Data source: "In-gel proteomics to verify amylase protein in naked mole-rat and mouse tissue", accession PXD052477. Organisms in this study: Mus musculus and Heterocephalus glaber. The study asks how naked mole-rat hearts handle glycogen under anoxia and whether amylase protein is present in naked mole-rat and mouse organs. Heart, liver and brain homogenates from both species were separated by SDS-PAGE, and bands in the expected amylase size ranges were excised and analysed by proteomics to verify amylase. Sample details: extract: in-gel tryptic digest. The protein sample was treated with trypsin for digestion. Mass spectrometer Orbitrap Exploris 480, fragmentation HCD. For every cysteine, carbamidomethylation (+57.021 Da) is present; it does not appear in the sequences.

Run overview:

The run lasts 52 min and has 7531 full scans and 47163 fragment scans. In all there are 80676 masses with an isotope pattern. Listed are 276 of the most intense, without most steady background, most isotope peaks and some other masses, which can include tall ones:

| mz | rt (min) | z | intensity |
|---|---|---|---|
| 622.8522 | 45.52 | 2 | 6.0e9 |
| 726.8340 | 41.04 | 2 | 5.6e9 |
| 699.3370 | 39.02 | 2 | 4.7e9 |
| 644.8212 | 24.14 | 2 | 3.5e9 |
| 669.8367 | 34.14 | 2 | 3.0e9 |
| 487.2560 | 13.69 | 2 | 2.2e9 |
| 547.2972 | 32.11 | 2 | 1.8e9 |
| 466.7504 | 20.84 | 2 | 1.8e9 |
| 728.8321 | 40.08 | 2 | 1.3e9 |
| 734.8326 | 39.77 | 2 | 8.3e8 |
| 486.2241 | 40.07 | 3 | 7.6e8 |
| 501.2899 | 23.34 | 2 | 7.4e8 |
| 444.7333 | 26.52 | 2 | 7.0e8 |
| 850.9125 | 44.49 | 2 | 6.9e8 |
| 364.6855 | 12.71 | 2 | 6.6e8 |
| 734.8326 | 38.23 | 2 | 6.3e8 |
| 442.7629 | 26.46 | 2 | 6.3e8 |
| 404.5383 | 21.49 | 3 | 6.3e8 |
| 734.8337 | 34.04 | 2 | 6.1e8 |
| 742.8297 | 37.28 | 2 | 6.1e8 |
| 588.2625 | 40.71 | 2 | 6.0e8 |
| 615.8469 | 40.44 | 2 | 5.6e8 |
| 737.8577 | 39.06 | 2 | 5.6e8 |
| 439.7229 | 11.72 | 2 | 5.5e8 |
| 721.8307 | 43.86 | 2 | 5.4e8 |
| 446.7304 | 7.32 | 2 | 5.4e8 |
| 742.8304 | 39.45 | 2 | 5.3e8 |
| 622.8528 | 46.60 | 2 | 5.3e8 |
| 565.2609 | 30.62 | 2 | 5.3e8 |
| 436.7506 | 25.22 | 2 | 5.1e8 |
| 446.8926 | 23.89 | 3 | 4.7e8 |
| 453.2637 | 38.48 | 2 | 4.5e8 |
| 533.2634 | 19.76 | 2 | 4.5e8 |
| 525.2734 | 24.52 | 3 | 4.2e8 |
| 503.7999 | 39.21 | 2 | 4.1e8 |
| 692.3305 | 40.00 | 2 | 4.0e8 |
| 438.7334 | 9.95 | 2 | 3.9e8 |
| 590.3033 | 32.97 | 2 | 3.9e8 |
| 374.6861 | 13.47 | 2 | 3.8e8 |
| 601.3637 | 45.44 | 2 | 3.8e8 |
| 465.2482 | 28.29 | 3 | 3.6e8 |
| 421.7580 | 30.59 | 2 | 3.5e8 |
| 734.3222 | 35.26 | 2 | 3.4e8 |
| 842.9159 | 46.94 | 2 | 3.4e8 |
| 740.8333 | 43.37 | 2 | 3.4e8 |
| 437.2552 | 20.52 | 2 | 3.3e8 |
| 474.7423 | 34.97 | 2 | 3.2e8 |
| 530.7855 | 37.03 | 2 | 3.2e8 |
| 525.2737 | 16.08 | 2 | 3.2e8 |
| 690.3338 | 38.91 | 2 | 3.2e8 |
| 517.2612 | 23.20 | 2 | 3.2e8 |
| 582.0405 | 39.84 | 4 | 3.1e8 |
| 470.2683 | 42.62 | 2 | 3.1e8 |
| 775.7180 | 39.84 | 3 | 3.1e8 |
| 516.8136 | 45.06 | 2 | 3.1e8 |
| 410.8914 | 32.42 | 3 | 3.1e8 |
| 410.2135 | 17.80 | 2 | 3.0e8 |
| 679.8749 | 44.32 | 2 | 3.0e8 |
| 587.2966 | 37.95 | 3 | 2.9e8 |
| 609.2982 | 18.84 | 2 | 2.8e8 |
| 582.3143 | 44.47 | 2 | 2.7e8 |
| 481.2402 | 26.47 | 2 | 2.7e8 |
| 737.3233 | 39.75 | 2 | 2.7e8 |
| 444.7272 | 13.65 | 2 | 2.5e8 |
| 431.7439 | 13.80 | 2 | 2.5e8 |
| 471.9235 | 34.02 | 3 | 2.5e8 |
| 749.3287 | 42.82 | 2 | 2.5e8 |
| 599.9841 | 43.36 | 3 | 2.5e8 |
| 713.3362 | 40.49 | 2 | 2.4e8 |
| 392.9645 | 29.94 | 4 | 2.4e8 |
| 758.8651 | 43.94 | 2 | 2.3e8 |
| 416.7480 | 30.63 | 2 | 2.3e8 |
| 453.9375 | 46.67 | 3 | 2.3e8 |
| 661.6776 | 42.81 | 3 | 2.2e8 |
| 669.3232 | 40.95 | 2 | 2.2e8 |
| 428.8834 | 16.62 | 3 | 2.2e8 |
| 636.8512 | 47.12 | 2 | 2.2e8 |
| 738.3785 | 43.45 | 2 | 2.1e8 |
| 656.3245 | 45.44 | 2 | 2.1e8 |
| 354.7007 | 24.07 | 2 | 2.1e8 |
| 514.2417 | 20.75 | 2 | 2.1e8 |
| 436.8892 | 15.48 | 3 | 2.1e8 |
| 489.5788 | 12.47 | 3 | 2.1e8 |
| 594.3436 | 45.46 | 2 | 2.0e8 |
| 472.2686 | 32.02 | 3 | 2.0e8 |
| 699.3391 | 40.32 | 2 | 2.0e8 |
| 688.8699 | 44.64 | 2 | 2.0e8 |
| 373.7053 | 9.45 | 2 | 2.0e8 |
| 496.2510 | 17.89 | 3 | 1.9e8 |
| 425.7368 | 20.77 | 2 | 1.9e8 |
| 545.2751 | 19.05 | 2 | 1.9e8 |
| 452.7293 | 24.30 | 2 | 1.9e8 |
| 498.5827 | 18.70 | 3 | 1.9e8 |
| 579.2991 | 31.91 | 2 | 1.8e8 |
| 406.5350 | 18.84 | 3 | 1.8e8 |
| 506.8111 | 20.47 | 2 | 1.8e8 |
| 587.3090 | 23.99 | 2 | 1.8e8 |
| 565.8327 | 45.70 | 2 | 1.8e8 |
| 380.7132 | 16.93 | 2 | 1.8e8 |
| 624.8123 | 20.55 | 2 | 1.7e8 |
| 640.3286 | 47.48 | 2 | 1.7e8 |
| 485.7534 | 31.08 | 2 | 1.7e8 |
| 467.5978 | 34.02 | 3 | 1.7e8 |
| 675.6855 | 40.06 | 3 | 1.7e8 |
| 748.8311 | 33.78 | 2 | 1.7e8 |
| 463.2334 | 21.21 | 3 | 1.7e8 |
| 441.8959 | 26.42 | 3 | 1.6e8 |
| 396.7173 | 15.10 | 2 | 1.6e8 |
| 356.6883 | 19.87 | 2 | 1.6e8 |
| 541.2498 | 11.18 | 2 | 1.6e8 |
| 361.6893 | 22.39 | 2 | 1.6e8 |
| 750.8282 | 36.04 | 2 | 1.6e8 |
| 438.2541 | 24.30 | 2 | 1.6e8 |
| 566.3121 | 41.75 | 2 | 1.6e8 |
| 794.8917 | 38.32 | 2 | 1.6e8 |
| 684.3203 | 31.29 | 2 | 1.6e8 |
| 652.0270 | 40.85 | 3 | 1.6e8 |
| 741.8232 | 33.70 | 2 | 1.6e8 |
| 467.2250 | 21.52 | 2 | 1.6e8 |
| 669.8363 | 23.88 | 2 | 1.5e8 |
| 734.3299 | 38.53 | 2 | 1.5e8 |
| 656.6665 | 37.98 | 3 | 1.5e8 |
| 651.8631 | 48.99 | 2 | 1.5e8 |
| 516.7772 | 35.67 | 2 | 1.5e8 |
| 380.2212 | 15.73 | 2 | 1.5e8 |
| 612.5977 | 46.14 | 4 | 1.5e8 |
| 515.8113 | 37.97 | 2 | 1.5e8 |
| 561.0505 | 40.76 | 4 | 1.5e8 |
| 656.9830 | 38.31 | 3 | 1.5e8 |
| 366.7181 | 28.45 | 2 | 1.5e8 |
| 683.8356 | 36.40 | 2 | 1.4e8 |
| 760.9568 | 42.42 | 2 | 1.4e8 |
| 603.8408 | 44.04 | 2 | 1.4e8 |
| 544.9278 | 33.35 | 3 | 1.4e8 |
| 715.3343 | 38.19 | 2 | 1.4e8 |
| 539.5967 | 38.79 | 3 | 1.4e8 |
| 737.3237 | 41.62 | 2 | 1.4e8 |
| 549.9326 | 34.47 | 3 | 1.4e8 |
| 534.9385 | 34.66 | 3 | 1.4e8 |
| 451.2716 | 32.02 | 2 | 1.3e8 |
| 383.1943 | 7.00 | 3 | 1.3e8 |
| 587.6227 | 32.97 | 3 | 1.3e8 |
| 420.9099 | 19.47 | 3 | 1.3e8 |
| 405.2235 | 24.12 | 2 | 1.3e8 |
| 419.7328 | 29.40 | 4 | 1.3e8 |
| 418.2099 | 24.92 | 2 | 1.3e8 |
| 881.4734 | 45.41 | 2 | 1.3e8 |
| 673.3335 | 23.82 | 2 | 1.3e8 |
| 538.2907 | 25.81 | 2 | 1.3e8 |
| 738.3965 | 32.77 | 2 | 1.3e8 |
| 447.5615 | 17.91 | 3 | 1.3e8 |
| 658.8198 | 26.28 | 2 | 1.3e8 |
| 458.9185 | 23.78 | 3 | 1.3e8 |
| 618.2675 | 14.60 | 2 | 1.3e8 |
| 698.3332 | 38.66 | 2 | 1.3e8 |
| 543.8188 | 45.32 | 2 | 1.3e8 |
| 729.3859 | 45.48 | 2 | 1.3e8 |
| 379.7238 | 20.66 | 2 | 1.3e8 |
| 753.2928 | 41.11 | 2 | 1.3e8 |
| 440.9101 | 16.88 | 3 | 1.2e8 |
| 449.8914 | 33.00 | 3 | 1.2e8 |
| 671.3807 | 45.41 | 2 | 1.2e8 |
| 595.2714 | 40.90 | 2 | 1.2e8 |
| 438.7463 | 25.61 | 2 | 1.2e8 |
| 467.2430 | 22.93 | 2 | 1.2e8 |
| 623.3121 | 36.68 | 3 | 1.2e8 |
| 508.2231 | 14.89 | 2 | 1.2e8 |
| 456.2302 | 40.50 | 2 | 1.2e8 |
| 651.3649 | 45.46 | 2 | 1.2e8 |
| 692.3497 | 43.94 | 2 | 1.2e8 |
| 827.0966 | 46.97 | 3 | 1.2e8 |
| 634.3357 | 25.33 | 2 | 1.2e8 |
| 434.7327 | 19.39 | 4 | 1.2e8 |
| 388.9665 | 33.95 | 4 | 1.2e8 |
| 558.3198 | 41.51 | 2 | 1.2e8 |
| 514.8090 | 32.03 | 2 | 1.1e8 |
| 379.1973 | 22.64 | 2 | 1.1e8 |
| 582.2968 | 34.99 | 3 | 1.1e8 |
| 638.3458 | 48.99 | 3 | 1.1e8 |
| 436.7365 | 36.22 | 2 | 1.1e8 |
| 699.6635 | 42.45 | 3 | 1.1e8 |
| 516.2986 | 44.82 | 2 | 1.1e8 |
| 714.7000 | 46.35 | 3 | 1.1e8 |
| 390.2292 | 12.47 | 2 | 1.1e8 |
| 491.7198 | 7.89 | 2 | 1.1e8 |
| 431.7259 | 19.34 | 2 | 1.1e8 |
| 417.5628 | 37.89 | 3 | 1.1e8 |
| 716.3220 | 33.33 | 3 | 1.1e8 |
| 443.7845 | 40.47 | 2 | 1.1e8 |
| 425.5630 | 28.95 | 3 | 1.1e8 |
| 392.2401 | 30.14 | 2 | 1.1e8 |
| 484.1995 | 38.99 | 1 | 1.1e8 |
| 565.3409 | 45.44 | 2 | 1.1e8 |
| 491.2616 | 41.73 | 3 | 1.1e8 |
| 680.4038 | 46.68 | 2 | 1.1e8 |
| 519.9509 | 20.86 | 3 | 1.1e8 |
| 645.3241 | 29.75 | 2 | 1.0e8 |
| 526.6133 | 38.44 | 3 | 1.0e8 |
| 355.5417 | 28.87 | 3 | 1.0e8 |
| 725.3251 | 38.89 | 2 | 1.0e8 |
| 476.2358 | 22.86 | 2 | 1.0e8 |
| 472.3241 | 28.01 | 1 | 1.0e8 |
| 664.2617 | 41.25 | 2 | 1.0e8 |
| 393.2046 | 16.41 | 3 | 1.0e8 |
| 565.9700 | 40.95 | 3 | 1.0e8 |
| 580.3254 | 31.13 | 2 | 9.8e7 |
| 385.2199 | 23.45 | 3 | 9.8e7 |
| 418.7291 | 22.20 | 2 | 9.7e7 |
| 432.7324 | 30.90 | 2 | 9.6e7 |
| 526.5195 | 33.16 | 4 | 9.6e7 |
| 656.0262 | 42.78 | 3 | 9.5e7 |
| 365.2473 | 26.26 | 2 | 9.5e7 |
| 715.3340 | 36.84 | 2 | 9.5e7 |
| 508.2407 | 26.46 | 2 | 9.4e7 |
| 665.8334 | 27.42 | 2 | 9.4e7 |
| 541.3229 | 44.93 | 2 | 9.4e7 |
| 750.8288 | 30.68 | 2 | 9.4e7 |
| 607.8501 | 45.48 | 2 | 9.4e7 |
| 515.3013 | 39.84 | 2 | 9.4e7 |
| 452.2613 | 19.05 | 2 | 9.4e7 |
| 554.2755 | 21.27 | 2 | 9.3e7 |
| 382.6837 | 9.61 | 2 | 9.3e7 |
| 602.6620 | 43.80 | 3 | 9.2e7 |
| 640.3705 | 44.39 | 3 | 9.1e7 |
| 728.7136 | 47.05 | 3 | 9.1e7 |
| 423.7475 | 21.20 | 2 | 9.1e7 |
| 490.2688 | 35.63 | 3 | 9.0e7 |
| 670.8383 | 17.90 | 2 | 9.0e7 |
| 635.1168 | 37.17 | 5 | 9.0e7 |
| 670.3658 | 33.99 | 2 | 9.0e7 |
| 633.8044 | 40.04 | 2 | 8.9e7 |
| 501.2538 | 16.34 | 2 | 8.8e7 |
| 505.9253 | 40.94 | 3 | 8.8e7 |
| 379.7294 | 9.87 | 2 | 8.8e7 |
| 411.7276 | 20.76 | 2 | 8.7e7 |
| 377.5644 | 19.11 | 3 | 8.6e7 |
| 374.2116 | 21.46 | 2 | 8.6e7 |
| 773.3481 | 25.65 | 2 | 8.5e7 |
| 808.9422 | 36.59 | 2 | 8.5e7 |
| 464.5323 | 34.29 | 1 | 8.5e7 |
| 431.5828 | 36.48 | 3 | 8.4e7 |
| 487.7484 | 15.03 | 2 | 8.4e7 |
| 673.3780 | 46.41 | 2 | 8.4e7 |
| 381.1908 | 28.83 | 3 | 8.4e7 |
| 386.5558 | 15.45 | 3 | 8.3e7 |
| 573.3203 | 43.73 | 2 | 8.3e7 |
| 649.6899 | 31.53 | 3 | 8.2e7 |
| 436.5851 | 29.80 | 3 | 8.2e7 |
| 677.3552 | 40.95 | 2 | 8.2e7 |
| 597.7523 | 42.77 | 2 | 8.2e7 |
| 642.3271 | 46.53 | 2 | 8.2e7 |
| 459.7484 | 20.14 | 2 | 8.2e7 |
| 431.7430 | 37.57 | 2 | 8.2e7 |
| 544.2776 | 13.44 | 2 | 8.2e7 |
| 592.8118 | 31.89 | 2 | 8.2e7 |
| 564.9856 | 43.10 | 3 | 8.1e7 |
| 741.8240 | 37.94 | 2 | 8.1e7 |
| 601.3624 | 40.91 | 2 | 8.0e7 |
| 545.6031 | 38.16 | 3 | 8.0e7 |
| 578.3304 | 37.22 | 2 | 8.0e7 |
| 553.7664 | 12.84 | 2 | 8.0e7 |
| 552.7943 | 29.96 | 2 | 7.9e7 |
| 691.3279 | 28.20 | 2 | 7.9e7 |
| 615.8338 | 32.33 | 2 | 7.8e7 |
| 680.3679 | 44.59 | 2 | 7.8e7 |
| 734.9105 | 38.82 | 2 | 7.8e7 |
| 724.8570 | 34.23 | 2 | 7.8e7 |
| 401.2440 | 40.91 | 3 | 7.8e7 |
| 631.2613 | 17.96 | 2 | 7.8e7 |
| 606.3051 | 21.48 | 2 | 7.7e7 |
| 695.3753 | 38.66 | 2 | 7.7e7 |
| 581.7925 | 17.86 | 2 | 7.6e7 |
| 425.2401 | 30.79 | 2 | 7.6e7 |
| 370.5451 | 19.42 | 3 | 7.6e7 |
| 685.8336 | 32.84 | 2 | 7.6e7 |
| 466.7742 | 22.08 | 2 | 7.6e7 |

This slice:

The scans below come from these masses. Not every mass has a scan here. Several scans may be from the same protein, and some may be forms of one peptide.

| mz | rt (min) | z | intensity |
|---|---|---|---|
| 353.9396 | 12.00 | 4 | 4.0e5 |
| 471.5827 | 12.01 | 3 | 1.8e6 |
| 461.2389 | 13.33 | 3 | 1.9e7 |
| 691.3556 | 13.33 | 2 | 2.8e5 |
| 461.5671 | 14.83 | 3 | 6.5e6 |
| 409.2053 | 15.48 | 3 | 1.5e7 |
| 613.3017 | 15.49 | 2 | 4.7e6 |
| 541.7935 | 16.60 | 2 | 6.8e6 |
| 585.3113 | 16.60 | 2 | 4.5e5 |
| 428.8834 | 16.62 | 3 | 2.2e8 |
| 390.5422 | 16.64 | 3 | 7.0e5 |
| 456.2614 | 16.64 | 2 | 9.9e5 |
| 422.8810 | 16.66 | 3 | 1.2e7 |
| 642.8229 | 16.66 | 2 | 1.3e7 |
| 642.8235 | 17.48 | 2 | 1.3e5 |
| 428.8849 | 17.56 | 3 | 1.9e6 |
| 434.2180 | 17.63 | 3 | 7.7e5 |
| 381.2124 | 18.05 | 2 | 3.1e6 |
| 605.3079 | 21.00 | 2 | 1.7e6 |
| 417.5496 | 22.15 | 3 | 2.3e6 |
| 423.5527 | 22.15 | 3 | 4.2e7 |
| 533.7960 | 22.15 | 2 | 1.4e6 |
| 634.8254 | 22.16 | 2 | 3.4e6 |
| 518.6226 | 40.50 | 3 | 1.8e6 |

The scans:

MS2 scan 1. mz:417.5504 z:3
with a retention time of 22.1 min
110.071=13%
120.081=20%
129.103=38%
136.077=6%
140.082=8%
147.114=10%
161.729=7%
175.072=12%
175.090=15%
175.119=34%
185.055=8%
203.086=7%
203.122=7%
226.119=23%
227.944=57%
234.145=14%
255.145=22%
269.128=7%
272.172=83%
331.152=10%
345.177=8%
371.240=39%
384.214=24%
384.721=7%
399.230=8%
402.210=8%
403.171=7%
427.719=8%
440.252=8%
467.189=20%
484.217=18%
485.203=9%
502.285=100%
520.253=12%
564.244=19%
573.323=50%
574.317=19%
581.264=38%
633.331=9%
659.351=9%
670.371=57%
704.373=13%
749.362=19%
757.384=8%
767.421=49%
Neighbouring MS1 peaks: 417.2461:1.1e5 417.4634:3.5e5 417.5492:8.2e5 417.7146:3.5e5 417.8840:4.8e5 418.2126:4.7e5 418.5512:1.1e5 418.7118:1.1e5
Annotated peaks:
- 502.285: y4
- 272.172: y2
- 670.371: y6
- 573.323: y5
- 767.421: y7
- 371.240: y3
- 581.264: b6
- 175.119: y1
- 384.214: y7²⁺
- 255.145: y2-NH3
- 467.189: b5-NH3
- 564.244: b6-NH3
- 749.362: b8
- 484.217: b5
- 175.090: internal-AM-CO
- 331.152: b7-NH3²⁺
- 185.055: b2
- 203.086: internal-AM
Candidates: {"DS[-18.0106]GNKPPAMVPR": "45%", "D[-18.0106]SGNKPPAMVPR": "35%"}
Source protein: Glutathione S-transferase kappa (Gstk1, G5C2L7, Heterocephalus glaber)

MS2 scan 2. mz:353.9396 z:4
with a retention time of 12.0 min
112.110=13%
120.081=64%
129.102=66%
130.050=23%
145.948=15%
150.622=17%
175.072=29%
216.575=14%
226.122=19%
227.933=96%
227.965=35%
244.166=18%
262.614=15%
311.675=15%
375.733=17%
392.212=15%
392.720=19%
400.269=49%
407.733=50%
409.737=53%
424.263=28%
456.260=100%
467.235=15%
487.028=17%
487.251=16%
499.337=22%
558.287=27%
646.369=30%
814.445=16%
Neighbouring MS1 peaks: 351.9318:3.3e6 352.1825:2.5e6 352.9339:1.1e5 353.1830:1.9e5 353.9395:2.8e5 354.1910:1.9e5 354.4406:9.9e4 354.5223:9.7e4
Annotated peaks:
- 456.260: y8²⁺
- 129.102: y1-H2O
- 407.733: y7²⁺
- 400.269: y3
- 646.369: y5
- 175.072: a2
- 424.263: y8-CH4SO²⁺
- 499.337: y4
- 375.733: y7-CH4SO²⁺
Candidates: {"DSGNKPPAM[+15.9949]VPRK": "90%"}
Source protein: Glutathione S-transferase kappa (Gstk1, G5C2L7, Heterocephalus glaber)

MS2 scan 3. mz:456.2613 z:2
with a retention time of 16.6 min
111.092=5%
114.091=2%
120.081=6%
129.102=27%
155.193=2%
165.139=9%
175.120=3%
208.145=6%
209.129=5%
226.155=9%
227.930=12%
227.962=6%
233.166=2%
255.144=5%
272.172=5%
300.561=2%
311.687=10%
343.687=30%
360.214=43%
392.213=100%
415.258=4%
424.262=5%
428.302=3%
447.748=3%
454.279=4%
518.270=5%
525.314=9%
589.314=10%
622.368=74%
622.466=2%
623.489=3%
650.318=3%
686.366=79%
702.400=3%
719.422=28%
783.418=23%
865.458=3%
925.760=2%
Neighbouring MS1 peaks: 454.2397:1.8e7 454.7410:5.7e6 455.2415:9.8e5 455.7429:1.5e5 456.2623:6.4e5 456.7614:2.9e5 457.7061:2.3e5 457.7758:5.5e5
Annotated peaks:
- 392.213: y7²⁺
- 686.366: y6
- 622.368: y6-CH4SO
- 360.214: y7-CH4SO²⁺
- 343.687: y6²⁺
- 719.422: y7-CH4SO
- 783.418: y7
- 589.314: y5
- 311.687: y6-CH4SO²⁺
- 226.155: b2
- 525.314: y5-CH4SO
- 208.145: b2-H2O
- 255.144: y2-NH3
- 272.172: y2
- 209.129: b2-NH3
- 424.262: precursor-CH4SO²⁺
- 454.279: y4-CH4SO
- 175.120: y1
- 447.748: precursor-NH3²⁺
Candidates: {"KPPAM[+15.9949]VPR": "99%"}
Source protein: Glutathione S-transferase kappa (Gstk1, G5C2L7, Heterocephalus glaber)

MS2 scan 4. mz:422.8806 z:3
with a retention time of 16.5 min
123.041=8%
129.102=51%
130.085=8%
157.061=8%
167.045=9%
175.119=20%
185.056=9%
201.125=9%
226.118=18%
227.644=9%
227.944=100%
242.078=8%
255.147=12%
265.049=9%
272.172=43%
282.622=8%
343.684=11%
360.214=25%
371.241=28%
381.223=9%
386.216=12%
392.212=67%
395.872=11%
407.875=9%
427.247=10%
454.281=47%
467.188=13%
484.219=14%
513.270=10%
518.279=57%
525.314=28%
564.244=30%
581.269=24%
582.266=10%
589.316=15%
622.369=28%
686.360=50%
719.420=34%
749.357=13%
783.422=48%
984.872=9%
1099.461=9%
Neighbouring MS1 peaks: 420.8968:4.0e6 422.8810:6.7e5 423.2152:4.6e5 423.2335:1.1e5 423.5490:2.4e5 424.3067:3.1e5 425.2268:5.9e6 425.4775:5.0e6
Annotated peaks:
- 392.212: y7²⁺
- 518.279: y4
- 686.360: y6
- 783.422: y7
- 454.281: y4-CH4SO
- 272.172: y2
- 719.420: y7-CH4SO
- 564.244: b6-NH3
- 622.369: y6-CH4SO
- 525.314: y5-CH4SO
- 371.241: y3
- 360.214: y7-CH4SO²⁺
- 581.269: b6
- 175.119: y1
- 589.316: y5
- 484.219: b5
- 467.188: b5-NH3
- 749.357: b8
- 255.147: y2-NH3
- 343.684: y6²⁺
- 185.056: b2
- 167.045: b2-H2O
- 282.622: b6-NH3²⁺
- 157.061: a2
- 242.078: b3
Candidates: {"DS[-18.0106]GNKPPAM[+15.9949]VPR": "50%", "D[-18.0106]SGNKPPAM[+15.9949]VPR": "40%"}
Source protein: Glutathione S-transferase kappa (Gstk1, G5C2L7, Heterocephalus glaber)

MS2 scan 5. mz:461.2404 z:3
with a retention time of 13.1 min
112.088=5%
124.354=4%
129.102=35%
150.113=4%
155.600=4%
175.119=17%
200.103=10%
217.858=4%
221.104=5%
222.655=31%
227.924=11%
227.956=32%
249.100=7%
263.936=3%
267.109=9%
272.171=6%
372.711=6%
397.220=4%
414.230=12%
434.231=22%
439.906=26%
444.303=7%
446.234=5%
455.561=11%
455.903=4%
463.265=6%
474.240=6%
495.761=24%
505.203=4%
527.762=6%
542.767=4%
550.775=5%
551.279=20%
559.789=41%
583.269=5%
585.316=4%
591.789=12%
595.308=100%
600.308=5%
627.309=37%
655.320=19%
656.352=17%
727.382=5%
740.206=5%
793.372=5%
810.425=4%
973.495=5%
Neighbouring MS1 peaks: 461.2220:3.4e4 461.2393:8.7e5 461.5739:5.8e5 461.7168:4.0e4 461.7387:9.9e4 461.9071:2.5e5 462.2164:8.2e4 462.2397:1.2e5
Annotated peaks:
- 595.308: y10-CH4SO²⁺
- 559.789: y9-CH4SO²⁺
- 627.309: y10²⁺
- 222.655: y3²⁺
- 439.906: precursor-CH4SO³⁺
- 495.761: y8-CH4SO²⁺
- 656.352: y5-NH3
- 175.119: y1
- 591.789: y9²⁺
- 414.230: y7-CH4SO²⁺
- 455.561: precursor-NH3³⁺
- 444.303: y3
- 474.240: b4-NH3
- 372.711: y6²⁺
- 527.762: y8²⁺
- 727.382: y6-NH3
- 446.234: y7²⁺
- 583.269: y9-NH3²⁺
- 112.088: imm(R-NH3)
- 155.600: b3-H2O²⁺
Candidates: {"KAQYM[+15.9949]ANDLRR": "99%"}
Source protein: Glutathione S-transferase kappa (Gstk1, G5C2L7, Heterocephalus glaber)

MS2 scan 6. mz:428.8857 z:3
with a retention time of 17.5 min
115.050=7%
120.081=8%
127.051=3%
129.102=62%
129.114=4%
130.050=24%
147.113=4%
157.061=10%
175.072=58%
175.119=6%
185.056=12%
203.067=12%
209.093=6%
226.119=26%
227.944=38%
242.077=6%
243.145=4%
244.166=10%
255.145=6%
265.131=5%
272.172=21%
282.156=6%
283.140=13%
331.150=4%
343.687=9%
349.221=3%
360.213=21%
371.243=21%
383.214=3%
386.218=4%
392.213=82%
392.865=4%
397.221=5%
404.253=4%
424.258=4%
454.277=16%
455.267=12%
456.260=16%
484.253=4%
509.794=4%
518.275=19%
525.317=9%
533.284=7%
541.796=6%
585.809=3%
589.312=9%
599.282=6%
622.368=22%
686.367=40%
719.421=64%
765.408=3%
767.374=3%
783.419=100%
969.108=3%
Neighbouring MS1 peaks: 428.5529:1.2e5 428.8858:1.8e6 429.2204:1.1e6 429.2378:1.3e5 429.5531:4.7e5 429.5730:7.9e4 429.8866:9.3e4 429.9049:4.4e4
Against scan 2, the neutral mass is about 128.09 Da lighter. Moved by the same mass, divided by the ion's charge: that scan's y3 to 272.172 (y2 here), y4 to 371.243 (y3 here), y5 to 518.275 (y4 here), y7²⁺ to 343.687 (y6²⁺ here), y8²⁺ to 392.213 (y7²⁺ here).
Annotated peaks:
- 783.419: y7
- 392.213: y7²⁺
- 719.421: y7-CH4SO
- 175.072: a2
- 686.367: y6
- 622.368: y6-CH4SO
- 371.243: y3
- 272.172: y2
- 360.213: y7-CH4SO²⁺
- 518.275: y4
- 456.260: y8²⁺
- 454.277: y4-CH4SO
- 203.067: b2
- 185.056: b2-H2O
- 525.317: y5-CH4SO
- 589.312: y5
- 343.687: y6²⁺
- 533.284: y10-NH3²⁺
- 255.145: y2-NH3
- 242.077: b3-H2O
- 175.119: y1
- 541.796: y10²⁺
- 599.282: b6
- 397.221: internal-GNKP
- 129.114: imm(R)
- 243.145: internal-NK
- 509.794: y10-CH4SO²⁺
- 424.258: y8-CH4SO²⁺
- 767.374: b8
Candidates: {"DSGNKPPAM[+15.9949]VPR": "99%"}
Source protein: Glutathione S-transferase kappa (Gstk1, G5C2L7, Heterocephalus glaber)

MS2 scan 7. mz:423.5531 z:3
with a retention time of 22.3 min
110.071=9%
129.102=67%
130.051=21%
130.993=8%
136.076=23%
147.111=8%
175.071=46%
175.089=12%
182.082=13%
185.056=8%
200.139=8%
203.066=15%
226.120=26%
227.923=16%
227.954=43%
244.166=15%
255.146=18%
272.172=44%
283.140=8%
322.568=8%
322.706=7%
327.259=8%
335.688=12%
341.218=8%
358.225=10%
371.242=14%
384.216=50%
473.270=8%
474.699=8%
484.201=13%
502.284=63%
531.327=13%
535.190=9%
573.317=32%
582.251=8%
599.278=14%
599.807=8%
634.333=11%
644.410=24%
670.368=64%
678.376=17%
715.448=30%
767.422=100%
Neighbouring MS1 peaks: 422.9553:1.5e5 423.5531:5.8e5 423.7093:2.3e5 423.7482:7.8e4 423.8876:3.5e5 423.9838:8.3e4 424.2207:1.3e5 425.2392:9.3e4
Against scan 6, this peptide measures about 16.00 Da lighter. Shared peaks include that scan's b2, b6, y2 and y3. Moved by the same mass, divided by the ion's charge: that scan's y4 to 502.284, y5 to 573.317, y6 to 670.368, y6²⁺ to 335.688, y7 to 767.422.
Annotated peaks:
- 767.422: y7
- 670.368: y6
- 502.284: y4
- 384.216: y7²⁺
- 175.071: a2
- 272.172: y2
- 573.317: y5
- 255.146: y2-NH3
- 203.066: b2
- 371.242: y3
- 599.278: b6
- 335.688: y6²⁺
- 185.056: b2-H2O
- 582.251: b6-NH3
Candidates: {"DSGNKPPAMVPR": "99%"}
Source protein: Glutathione S-transferase kappa (Gstk1, G5C2L7, Heterocephalus glaber)

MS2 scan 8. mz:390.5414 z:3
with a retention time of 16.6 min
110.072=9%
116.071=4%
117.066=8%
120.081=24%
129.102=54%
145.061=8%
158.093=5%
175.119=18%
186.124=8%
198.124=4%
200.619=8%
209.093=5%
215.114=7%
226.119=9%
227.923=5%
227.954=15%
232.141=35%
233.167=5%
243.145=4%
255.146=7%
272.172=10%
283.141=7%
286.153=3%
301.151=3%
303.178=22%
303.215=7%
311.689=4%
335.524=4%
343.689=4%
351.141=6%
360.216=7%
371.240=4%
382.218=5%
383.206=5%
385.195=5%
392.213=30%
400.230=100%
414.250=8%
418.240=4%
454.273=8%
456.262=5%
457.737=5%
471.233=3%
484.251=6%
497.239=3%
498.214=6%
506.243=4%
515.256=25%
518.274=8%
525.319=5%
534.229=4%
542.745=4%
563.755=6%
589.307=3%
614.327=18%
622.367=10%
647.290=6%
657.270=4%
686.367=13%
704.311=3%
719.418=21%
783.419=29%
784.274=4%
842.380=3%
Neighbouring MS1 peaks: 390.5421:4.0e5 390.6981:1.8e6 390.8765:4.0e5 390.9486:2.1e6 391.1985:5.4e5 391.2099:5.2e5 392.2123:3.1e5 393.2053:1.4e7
Compared with scan 6, this peptide measures about 115.03 Da lighter. Shared peaks include scan 6's y3, y4, y5, y6, y6²⁺, y7, y7²⁺ and y8²⁺. Moved by the same mass: scan 6's b6 to 484.251 (b5 here).
Annotated peaks:
- 392.213: y7²⁺
- 783.419: y7
- 719.418: y7-CH4SO
- 175.119: y1
- 686.367: y6
- 272.172: y2
- 622.367: y6-CH4SO
- 145.061: b2
- 186.124: y3²⁺
- 117.066: a2
- 518.274: y4
- 360.216: y7-CH4SO²⁺
- 255.146: y2-NH3
- 484.251: b5
- 525.319: y5-CH4SO
- 456.262: y8²⁺
- 158.093: y1-NH3
- 311.689: y6-CH4SO²⁺
- 343.689: y6²⁺
- 371.240: y3
- 589.307: y5
Candidates: {"SGNKPPAM[+15.9949]VPR": "99%"}
Source protein: Glutathione S-transferase kappa (Gstk1, G5C2L7, Heterocephalus glaber)

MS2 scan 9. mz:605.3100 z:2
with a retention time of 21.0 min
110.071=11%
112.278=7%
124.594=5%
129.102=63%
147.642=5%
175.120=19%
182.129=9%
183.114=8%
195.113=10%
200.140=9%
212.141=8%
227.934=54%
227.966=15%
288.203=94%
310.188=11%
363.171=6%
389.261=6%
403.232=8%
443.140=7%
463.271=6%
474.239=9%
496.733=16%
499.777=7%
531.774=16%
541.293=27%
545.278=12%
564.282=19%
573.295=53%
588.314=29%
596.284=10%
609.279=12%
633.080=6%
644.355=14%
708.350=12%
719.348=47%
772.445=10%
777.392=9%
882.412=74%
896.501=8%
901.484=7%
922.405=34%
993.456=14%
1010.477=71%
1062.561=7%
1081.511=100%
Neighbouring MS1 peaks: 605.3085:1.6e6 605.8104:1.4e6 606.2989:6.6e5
Annotated peaks:
- 1081.511: y9
- 288.203: y2
- 882.412: y7
- 1010.477: y8
- 719.348: y6
- 922.405: b8
- 588.314: y5
- 175.120: y1
- 496.733: y8-H2O²⁺
- 993.456: y8-NH3
- 310.188: b3-H2O
- 200.140: b2
- 474.239: b4-NH3
- 182.129: b2-H2O
- 183.114: b2-NH3
- 403.232: y3
Candidates: {"KAQYMANDLR": "99%"}
Source protein: Glutathione S-transferase kappa (Gstk1, G5C2L7, Heterocephalus glaber)

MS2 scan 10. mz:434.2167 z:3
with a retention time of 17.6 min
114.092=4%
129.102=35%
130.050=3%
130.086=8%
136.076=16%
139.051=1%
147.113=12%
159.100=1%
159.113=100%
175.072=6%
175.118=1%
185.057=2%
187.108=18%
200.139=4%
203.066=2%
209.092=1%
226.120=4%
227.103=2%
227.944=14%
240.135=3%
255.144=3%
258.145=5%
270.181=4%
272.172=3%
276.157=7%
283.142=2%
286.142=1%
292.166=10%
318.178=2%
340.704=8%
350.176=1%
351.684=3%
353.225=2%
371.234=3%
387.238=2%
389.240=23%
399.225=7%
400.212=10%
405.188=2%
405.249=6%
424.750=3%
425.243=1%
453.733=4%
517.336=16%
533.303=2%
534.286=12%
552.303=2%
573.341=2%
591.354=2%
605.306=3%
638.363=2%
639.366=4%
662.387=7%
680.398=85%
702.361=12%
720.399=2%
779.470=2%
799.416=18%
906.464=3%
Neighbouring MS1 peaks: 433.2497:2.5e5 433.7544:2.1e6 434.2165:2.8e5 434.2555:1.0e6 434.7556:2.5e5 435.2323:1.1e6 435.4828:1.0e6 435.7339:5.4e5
Annotated peaks:
- 799.416: y7
- 702.361: y6
- 400.212: y7²⁺
- 175.072: a2
- 371.234: y3
- 351.684: y6²⁺
- 605.306: y5
- 272.172: y2
- 255.144: y2-NH3
- 203.066: b2
- 185.057: b2-H2O
- 175.118: y1
Candidates: {"DSGNKPPAM[+31.9898]VPR": "40%"}
Source protein: Glutathione S-transferase kappa (Gstk1, G5C2L7, Heterocephalus glaber), if the peptide is right

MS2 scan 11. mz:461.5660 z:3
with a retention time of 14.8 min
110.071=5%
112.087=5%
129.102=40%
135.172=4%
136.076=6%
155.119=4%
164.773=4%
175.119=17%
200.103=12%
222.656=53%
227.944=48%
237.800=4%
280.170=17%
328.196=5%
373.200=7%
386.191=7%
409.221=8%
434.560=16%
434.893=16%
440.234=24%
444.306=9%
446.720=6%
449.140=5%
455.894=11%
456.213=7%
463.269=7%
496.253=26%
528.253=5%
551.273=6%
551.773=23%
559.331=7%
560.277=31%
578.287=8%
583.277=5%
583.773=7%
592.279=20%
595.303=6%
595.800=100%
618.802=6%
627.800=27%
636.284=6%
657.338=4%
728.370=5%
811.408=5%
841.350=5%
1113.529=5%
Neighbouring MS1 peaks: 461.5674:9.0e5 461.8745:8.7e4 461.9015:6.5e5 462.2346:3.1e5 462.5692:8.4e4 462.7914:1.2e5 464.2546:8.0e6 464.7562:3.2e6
Relative to scan 5, the neutral mass is about 0.98 Da heavier. The peaks in common include that scan's y1, y3 and y3²⁺. Moved by the same mass, divided by the ion's charge: scan 5's y6²⁺ to 373.200, y7²⁺ to 446.720, y8²⁺ to 528.253, y9²⁺ to 592.279, y10²⁺ to 627.800.
Annotated peaks:
- 595.800: y10-CH4SO²⁺
- 222.656: y3²⁺
- 627.800: y10²⁺
- 496.253: y8-CH4SO²⁺
- 440.234: precursor-CH4SO³⁺
- 592.279: y9²⁺
- 280.170: y4²⁺
- 175.119: y1
- 455.894: precursor-NH3³⁺
- 444.306: y3
- 583.773: y9-NH3²⁺
- 559.331: y4
- 373.200: y6²⁺
- 446.720: y7²⁺
- 136.076: imm(Y)
- 618.802: y10-H2O²⁺
- 528.253: y8²⁺
- 583.277: y9-H2O²⁺
- 728.370: y6-NH3
- 112.087: imm(R-NH3)
- 328.196: b3
- 657.338: y5-NH3
Candidates: {"KAQYM[+15.9949]AN[+0.9840]DLRR": "99%"}
Source protein: Glutathione S-transferase kappa (Gstk1, G5C2L7, Heterocephalus glaber)

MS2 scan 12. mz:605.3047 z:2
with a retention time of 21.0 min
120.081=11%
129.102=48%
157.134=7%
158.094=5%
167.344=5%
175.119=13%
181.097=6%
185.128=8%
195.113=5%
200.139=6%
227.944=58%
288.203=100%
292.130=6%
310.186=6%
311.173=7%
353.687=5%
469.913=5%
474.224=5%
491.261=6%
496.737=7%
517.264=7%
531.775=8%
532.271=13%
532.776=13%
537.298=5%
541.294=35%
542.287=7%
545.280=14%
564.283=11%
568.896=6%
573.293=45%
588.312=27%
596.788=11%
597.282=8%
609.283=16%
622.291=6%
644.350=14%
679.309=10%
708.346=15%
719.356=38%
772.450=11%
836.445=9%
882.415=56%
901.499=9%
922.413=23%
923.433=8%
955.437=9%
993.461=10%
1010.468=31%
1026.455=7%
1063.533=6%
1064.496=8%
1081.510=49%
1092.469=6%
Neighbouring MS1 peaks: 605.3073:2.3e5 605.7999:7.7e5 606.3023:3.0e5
The same precursor as scan 9 and at about the same time. Shared peaks include scan 9's b8, y1, y2, y5, y6, y7, y8 and y9.
Annotated peaks:
- 288.203: y2
- 882.415: y7
- 1081.510: y9
- 719.356: y6
- 1010.468: y8
- 588.312: y5
- 922.413: b8
- 175.119: y1
- 596.788: precursor-NH3²⁺
- 993.461: y8-NH3
- 1064.496: y9-NH3
- 496.737: y8-H2O²⁺
- 311.173: b3-NH3
- 200.139: b2
- 292.130: internal-QY
- 491.261: b4
- 310.186: b3-H2O
- 158.094: y1-NH3
Candidates: {"KAQYMANDLR": "99%"}
Source protein: Glutathione S-transferase kappa (Gstk1, G5C2L7, Heterocephalus glaber)

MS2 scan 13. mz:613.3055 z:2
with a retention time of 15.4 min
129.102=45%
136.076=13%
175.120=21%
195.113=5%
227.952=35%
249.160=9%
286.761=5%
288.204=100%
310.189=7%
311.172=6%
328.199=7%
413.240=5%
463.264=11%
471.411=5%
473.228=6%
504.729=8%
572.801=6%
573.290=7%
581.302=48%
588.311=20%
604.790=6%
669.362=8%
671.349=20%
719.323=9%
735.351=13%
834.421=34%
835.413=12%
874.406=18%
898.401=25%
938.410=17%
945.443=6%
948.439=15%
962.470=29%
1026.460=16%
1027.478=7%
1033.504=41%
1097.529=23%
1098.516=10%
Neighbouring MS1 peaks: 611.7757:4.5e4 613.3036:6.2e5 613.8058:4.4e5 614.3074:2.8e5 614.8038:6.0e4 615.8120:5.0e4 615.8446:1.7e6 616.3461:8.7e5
Compared with scan 9, the neutral mass is about 15.99 Da heavier. Shared peaks include scan 9's y1, y2 and y5. Moved by the same mass: that scan's b8 to 938.410, y6 to 735.351, y7 to 898.401, y8 to 1026.460.
Annotated peaks:
- 288.204: y2
- 581.302: precursor-CH4SO²⁺
- 1033.504: y9-CH4SO
- 962.470: y8-CH4SO
- 898.401: y7
- 175.120: y1
- 588.311: y5
- 671.349: y6-CH4SO
- 874.406: b8-CH4SO
- 938.410: b8
- 1026.460: y8
- 136.076: imm(Y)
- 735.351: y6
- 504.729: y8-H2O²⁺
- 310.189: b3-H2O
- 328.199: b3
- 604.790: precursor-NH3²⁺
- 311.172: b3-NH3
Candidates: {"KAQYM[+15.9949]ANDLR": "99%"}
Source protein: Glutathione S-transferase kappa (Gstk1, G5C2L7, Heterocephalus glaber)

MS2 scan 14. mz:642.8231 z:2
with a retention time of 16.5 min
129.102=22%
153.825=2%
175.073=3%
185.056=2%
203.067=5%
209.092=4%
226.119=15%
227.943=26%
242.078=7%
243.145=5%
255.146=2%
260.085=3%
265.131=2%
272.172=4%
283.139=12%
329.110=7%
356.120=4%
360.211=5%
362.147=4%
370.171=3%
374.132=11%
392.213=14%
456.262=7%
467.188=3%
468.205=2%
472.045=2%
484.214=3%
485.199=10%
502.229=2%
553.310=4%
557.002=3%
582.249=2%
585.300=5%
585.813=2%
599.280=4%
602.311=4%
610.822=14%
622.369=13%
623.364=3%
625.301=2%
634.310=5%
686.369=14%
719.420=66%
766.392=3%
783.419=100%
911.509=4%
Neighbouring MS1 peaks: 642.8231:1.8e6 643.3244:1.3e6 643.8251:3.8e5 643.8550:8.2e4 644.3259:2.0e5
The same neutral mass as scan 6, in a different charge state. Shared peaks include that scan's b2, b6, y2, y6, y7, y7²⁺ and y8²⁺.
Annotated peaks:
- 783.419: y7
- 719.420: y7-CH4SO
- 610.822: precursor-CH4SO²⁺
- 392.213: y7²⁺
- 686.369: y6
- 622.369: y6-CH4SO
- 374.132: b4
- 485.199: b5-NH3
- 456.262: y8²⁺
- 242.078: b3-H2O
- 203.067: b2
- 634.310: precursor-NH3²⁺
- 360.211: y7-CH4SO²⁺
- 243.145: internal-NK
- 585.300: y11²⁺
- 272.172: y2
- 599.280: b6
- 911.509: y8
- 553.310: y11-CH4SO²⁺
- 356.120: b4-H2O
- 484.214: b5-H2O
- 766.392: y7-NH3
- 260.085: b3
- 175.073: a2
- 255.146: y2-NH3
- 582.249: b6-NH3
- 502.229: b5
- 185.056: b2-H2O
Candidates: {"DSGNKPPAM[+15.9949]VPR": "99%"}
Source protein: Glutathione S-transferase kappa (Gstk1, G5C2L7, Heterocephalus glaber)

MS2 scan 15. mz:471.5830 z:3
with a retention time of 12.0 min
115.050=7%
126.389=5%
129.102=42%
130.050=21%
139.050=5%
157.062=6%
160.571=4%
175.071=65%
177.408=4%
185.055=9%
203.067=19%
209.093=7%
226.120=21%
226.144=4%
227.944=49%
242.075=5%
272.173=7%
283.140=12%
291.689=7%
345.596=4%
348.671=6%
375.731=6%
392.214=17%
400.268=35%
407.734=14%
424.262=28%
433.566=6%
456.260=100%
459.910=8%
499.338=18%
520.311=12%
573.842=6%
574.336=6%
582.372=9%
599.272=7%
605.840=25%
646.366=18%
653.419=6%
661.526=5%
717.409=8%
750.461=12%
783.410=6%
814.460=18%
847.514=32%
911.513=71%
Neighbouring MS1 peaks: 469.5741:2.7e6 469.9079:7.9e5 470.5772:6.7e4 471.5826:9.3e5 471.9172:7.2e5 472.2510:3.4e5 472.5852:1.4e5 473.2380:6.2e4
Same neutral mass as scan 2, in a different charge state and at about the same time. The peaks in common include that scan's y3, y4, y5, y7²⁺ and y8²⁺.
Annotated peaks:
- 456.260: y8²⁺
- 911.513: y8
- 175.071: a2
- 129.102: y1-H2O
- 400.268: y3
- 847.514: y8-CH4SO
- 424.262: y8-CH4SO²⁺
- 605.840: y11²⁺
- 203.067: b2
- 499.338: y4
- 814.460: y7
- 646.366: y5
- 407.734: y7²⁺
- 520.311: y9²⁺
- 750.461: y7-CH4SO
- 582.372: y5-CH4SO
- 185.055: b2-H2O
- 717.409: y6
- 599.272: b6
- 573.842: y11-CH4SO²⁺
- 348.671: b7²⁺
- 242.075: b3-H2O
Candidates: {"DSGNKPPAM[+15.9949]VPRK": "99%"}
Source protein: Glutathione S-transferase kappa (Gstk1, G5C2L7, Heterocephalus glaber)

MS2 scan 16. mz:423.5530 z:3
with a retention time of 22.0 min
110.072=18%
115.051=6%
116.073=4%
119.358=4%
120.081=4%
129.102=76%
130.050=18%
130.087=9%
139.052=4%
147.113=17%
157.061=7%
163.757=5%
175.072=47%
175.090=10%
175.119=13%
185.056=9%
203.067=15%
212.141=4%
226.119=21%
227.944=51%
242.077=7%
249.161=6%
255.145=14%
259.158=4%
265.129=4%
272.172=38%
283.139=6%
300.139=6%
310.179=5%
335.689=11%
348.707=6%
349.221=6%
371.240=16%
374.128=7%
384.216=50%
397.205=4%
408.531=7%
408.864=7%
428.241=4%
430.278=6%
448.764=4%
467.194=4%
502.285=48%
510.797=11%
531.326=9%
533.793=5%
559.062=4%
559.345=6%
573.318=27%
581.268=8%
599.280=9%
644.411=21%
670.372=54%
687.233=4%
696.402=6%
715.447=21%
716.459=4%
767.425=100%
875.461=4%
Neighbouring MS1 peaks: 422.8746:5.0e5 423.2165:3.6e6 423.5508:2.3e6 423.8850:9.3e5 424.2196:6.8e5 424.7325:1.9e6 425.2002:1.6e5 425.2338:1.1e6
Same precursor as scan 7 and at about the same time. Recurring here: that scan's y2, y3, y4, y5, y6, y6²⁺, y7 and y7²⁺.
Annotated peaks:
- 767.425: y7
- 670.372: y6
- 384.216: y7²⁺
- 502.285: y4
- 175.072: a2
- 272.172: y2
- 573.318: y5
- 371.240: y3
- 203.067: b2
- 255.145: y2-NH3
- 175.119: y1
- 335.689: y6²⁺
- 185.056: b2-H2O
- 599.280: b6
- 581.268: b6-H2O
- 242.077: b3-H2O
- 374.128: b4
- 300.139: internal-PAM
- 533.793: y10²⁺
Candidates: {"DSGNKPPAMVPR": "99%"}
Source protein: Glutathione S-transferase kappa (Gstk1, G5C2L7, Heterocephalus glaber)

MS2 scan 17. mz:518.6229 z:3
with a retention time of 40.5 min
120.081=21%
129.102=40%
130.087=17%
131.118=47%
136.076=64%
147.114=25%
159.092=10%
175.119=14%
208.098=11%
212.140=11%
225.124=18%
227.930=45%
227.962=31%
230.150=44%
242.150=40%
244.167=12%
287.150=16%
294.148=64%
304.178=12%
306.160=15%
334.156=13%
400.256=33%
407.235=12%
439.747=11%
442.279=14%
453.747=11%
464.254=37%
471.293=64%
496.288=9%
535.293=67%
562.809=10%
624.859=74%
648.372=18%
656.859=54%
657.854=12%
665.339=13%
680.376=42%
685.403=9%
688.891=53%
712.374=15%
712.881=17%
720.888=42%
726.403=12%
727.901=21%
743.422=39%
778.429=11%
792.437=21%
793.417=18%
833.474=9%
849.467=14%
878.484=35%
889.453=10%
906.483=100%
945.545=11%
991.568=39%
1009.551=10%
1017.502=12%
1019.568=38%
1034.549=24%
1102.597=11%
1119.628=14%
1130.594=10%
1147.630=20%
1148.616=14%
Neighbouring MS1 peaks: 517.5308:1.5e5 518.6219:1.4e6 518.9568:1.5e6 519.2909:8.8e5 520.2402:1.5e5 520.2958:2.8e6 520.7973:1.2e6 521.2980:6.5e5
Annotated peaks:
- 906.483: b7
- 624.859: y11-CH4SO²⁺
- 535.293: y5
- 294.148: y2
- 136.076: imm(Y)
- 471.293: y5-CH4SO
- 656.859: y11²⁺
- 688.891: y12-CH4SO²⁺
- 230.150: y2-CH4SO
- 720.888: y12²⁺
- 129.102: y1-H2O
- 242.150: b2
- 991.568: a8
- 743.422: b6
- 1019.568: b8
- 464.254: y4
- 878.484: a7
- 400.256: y4-CH4SO
- 147.114: y1
- 120.081: imm(F)
- 1147.630: b10
- 225.124: b2-NH3
- 648.372: y6
- 712.881: y12-NH3²⁺ iso1
- 130.087: y1-NH3
- 712.374: y12-NH3²⁺
- 1119.628: a10
- 1148.616: y10-NH3
- 304.178: internal-FR
- 407.235: y3
- 726.403: b6-NH3
- 453.747: b7²⁺
- 945.545: y9-CH4SO
- 889.453: b7-NH3
- 1130.594: b10-NH3
- 1009.551: y9
Candidates: {"LQFRPTYIAGIM[+15.9949]K": "99%"}
Source protein: Glutathione S-transferase kappa (Gstk1, G5C2L7, Heterocephalus glaber)

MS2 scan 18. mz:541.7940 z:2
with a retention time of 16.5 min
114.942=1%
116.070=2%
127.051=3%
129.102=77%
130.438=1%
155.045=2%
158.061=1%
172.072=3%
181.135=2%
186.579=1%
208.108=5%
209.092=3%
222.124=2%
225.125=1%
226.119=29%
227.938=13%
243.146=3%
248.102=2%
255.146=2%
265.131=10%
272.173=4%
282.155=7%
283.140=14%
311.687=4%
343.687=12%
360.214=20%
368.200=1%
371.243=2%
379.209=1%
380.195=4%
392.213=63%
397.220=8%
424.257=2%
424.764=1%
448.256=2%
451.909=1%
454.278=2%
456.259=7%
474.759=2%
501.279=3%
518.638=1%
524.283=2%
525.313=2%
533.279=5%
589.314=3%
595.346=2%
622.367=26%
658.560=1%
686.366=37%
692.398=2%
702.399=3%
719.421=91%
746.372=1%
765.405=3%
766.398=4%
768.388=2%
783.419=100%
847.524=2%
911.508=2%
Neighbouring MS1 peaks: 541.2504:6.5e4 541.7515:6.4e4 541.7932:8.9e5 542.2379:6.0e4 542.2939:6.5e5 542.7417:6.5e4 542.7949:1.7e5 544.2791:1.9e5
Compared with scan 8, the neutral mass is about 87.03 Da lighter. Shared peaks include that scan's y2, y3, y5, y6, y6²⁺, y7, y7²⁺ and y8²⁺. Shifted by that mass: scan 8's b5 to 397.220 (b4 here).
Annotated peaks:
- 783.419: y7
- 719.421: y7-CH4SO
- 392.213: y7²⁺
- 686.366: y6
- 622.367: y6-CH4SO
- 360.214: y7-CH4SO²⁺
- 283.140: b3-NH3
- 343.687: y6²⁺
- 397.220: b4
- 456.259: y8²⁺
- 282.155: b3-H2O
- 533.279: precursor-NH3²⁺
- 766.398: y7-NH3
- 311.687: y6-CH4SO²⁺
- 272.173: y2
- 380.195: b4-NH3
- 172.072: b2
- 243.146: internal-NK
- 589.314: y5
- 911.508: y8
- 525.313: y5-CH4SO
- 255.146: y2-NH3
- 155.045: b2-NH3
- 454.278: y4-CH4SO
- 371.243: y3
- 379.209: b4-H2O
Candidates: {"GNKPPAM[+15.9949]VPR": "99%"}
Source protein: Glutathione S-transferase kappa (Gstk1, G5C2L7, Heterocephalus glaber)

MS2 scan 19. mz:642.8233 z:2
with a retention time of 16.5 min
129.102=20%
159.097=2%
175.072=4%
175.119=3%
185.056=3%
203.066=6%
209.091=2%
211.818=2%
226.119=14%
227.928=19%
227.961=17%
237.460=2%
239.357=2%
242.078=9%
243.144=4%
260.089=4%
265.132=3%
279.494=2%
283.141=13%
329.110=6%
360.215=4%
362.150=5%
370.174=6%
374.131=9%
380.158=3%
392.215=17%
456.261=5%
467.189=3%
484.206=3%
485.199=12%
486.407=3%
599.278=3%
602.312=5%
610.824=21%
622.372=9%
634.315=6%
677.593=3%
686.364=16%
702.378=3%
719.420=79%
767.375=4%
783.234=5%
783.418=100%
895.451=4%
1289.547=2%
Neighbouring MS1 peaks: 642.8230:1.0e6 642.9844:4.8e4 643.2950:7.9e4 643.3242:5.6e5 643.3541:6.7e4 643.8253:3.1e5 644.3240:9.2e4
Same precursor as scan 14 and at about the same time. Recurring here: that scan's b2, b3, b4, b6, y6, y7, y7²⁺ and y8²⁺.
Annotated peaks:
- 783.418: y7
- 719.420: y7-CH4SO
- 610.824: precursor-CH4SO²⁺
- 392.215: y7²⁺
- 686.364: y6
- 485.199: b5-NH3
- 622.372: y6-CH4SO
- 374.131: b4
- 242.078: b3-H2O
- 203.066: b2
- 634.315: precursor-NH3²⁺
- 456.261: y8²⁺
- 175.072: a2
- 767.375: b8
- 360.215: y7-CH4SO²⁺
- 260.089: b3
- 243.144: internal-NK
- 175.119: y1
- 599.278: b6
- 185.056: b2-H2O
Candidates: {"DSGNKPPAM[+15.9949]VPR": "99%"}
Source protein: Glutathione S-transferase kappa (Gstk1, G5C2L7, Heterocephalus glaber)

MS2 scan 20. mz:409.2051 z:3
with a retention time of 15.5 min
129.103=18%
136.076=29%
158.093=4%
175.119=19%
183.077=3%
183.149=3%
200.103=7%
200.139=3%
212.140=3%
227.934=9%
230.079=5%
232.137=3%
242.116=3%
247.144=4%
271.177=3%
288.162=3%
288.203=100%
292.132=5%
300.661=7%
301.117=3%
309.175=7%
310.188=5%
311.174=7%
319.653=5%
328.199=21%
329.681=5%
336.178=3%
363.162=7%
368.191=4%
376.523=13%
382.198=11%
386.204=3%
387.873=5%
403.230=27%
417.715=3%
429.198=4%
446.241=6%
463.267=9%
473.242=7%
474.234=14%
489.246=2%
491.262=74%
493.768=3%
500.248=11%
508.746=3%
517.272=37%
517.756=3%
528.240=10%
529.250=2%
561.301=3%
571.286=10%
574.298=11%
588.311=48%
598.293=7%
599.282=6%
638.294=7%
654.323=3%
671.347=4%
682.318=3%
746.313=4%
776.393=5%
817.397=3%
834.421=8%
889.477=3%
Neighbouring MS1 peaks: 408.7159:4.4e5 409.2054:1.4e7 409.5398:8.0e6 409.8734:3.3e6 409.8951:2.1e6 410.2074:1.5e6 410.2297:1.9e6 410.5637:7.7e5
Same neutral mass as scan 13, at another charge and at about the same time. Shared peaks include that scan's b3, y1, y2 and y5.
Annotated peaks:
- 288.203: y2
- 491.262: b4
- 588.311: y5
- 517.272: y4
- 136.076: imm(Y)
- 403.230: y3
- 328.199: b3
- 175.119: y1
- 474.234: b4-NH3
- 500.248: y4-NH3
- 574.298: b5-CH4SO
- 571.286: y5-NH3
- 463.267: a4
- 638.294: b5
- 200.103: internal-AQ
- 311.174: b3-NH3
- 319.653: b5²⁺
- 310.188: b3-H2O
- 230.079: internal-ND
- 292.132: internal-QY
- 387.873: precursor-CH4SO³⁺
- 671.347: y6-CH4SO
- 158.093: y1-NH3
- 271.177: y2-NH3
- 200.139: b2
- 301.117: internal-AND
- 386.204: y3-NH3
Candidates: {"KAQYM[+15.9949]ANDLR": "99%"}
Source protein: Glutathione S-transferase kappa (Gstk1, G5C2L7, Heterocephalus glaber)

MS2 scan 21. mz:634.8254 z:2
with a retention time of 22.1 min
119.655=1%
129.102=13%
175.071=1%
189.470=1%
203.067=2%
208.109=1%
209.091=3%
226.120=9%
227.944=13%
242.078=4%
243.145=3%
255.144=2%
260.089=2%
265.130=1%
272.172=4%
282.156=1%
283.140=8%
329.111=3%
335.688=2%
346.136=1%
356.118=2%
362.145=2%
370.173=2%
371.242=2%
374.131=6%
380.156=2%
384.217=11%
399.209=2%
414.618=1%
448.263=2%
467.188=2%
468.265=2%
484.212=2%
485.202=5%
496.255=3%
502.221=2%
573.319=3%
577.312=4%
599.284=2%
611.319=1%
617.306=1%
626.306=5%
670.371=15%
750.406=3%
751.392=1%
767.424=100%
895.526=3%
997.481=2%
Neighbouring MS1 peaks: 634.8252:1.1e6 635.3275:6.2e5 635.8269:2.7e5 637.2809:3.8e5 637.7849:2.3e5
Same neutral mass as scan 16, at another charge and at about the same time. The peaks in common include scan 16's b6, y2, y3, y5, y6, y6²⁺, y7 and y7²⁺.
Annotated peaks:
- 767.424: y7
- 670.371: y6
- 384.217: y7²⁺
- 374.131: b4
- 485.202: b5-NH3
- 626.306: precursor-NH3²⁺
- 577.312: y11²⁺
- 242.078: b3-H2O
- 272.172: y2
- 243.145: internal-NK
- 895.526: y8
- 750.406: y7-NH3
- 573.319: y5
- 599.284: b6
- 371.242: y3
- 335.688: y6²⁺
- 448.263: y8²⁺
- 203.067: b2
- 260.089: b3
- 356.118: b4-H2O
- 255.144: y2-NH3
- 399.209: internal-PAMV
- 484.212: b5-H2O
- 502.221: b5
- 997.481: b10
- 175.071: a2
- 346.136: a4
Candidates: {"DSGNKPPAMVPR": "99%"}
Source protein: Glutathione S-transferase kappa (Gstk1, G5C2L7, Heterocephalus glaber)

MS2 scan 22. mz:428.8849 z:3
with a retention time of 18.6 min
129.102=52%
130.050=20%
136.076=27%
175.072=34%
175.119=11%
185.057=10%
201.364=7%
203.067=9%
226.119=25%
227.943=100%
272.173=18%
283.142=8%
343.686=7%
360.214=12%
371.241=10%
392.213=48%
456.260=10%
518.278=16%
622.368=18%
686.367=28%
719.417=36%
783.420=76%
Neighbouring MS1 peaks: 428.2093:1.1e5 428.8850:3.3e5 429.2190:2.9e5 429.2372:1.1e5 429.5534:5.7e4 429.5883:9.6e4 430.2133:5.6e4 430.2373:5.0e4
The same neutral mass as scan 19, in a different charge state, but 2 min later. Shared peaks include that scan's b2, y1, y6, y7, y7²⁺ and y8²⁺.
Annotated peaks:
- 783.420: y7
- 392.213: y7²⁺
- 719.417: y7-CH4SO
- 175.072: a2
- 686.367: y6
- 272.173: y2
- 622.368: y6-CH4SO
- 518.278: y4
- 360.214: y7-CH4SO²⁺
- 175.119: y1
- 456.260: y8²⁺
- 371.241: y3
- 185.057: b2-H2O
- 203.067: b2
- 343.686: y6²⁺
Candidates: {"DSGNKPPAM[+15.9949]VPR": "99%"}
Source protein: Glutathione S-transferase kappa (Gstk1, G5C2L7, Heterocephalus glaber)

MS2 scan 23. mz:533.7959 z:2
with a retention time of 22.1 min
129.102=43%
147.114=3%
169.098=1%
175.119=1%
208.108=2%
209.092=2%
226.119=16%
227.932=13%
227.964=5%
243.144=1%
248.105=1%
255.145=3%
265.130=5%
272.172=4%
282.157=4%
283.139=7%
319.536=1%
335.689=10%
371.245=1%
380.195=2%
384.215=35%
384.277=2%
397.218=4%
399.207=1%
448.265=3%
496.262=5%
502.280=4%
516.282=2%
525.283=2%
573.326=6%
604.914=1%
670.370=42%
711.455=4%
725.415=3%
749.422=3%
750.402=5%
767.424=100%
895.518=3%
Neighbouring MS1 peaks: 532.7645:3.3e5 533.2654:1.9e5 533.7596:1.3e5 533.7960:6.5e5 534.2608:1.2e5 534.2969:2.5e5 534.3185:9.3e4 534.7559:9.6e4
Against scan 18, the neutral mass is about 16.00 Da lighter. Shared peaks include scan 18's b4 and y2. Moved by the same mass, divided by the ion's charge: scan 18's y6 to 670.370, y6²⁺ to 335.689, y7 to 767.424, y7²⁺ to 384.215, y8 to 895.518.
Annotated peaks:
- 767.424: y7
- 670.370: y6
- 384.215: y7²⁺
- 335.689: y6²⁺
- 283.139: b3-NH3
- 750.402: y7-NH3
- 496.262: internal-PPAMV
- 502.280: y4
- 397.218: b4
- 282.157: b3-H2O
- 272.172: y2
- 895.518: y8
- 448.265: y8²⁺
- 255.145: y2-NH3
- 380.195: b4-NH3
- 525.283: precursor-NH3²⁺
- 399.207: internal-PAMV
- 175.119: y1
- 243.144: internal-NK
- 169.098: internal-PA
Candidates: {"GNKPPAMVPR": "99%"}
Source protein: Glutathione S-transferase kappa (Gstk1, G5C2L7, Heterocephalus glaber)

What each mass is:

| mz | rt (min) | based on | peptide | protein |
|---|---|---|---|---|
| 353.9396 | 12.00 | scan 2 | DSGNKPPAM[+15.9949]VPRK | Gstk1 |
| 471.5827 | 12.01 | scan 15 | DSGNKPPAM[+15.9949]VPRK | Gstk1 |
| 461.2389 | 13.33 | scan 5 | KAQYM[+15.9949]ANDLRR | Gstk1 |
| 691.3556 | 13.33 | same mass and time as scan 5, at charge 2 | KAQYM[+15.9949]ANDLRR | Gstk1 |
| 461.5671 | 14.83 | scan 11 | KAQYM[+15.9949]AN[+0.9840]DLRR | Gstk1 |
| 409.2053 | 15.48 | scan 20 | KAQYM[+15.9949]ANDLR | Gstk1 |
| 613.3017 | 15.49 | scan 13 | KAQYM[+15.9949]ANDLR | Gstk1 |
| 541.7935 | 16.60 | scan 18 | GNKPPAM[+15.9949]VPR | Gstk1 |
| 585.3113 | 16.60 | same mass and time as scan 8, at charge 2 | SGNKPPAM[+15.9949]VPR | Gstk1 |
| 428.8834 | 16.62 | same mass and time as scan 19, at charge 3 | DSGNKPPAM[+15.9949]VPR | Gstk1 |
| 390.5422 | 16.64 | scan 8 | SGNKPPAM[+15.9949]VPR | Gstk1 |
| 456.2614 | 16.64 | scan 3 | KPPAM[+15.9949]VPR | Gstk1 |
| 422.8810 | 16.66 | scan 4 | DS[-18.0106]GNKPPAM[+15.9949]VPR (site uncertain) | Gstk1 |
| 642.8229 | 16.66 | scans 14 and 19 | DSGNKPPAM[+15.9949]VPR | Gstk1 |
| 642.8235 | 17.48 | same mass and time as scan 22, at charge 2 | DSGNKPPAM[+15.9949]VPR | Gstk1 |
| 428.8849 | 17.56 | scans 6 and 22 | DSGNKPPAM[+15.9949]VPR | Gstk1 |
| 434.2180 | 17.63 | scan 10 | DSGNKPPAM[+31.9898]VPR (only a guess) | Gstk1, if the peptide is right |
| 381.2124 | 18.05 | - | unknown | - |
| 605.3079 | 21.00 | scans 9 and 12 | KAQYMANDLR | Gstk1 |
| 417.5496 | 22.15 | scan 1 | DS[-18.0106]GNKPPAMVPR (site uncertain) | Gstk1 |
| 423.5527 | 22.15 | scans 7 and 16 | DSGNKPPAMVPR | Gstk1 |
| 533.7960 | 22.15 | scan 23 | GNKPPAMVPR | Gstk1 |
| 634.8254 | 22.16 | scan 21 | DSGNKPPAMVPR | Gstk1 |
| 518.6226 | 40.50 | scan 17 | LQFRPTYIAGIM[+15.9949]K | Gstk1 |

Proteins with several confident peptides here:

- Scans 1, 2, 3, 4, 5, 6, 7, 8, 9, 11, 12, 13, 14, 15, 16, 17, 18, 19, 20, 21, 22 and 23: 8 peptides of Glutathione S-transferase kappa (Gstk1, G5C2L7, Heterocephalus glaber). These scans cover residues 37-72 of its 226 residues. Scan 10 may belong here too.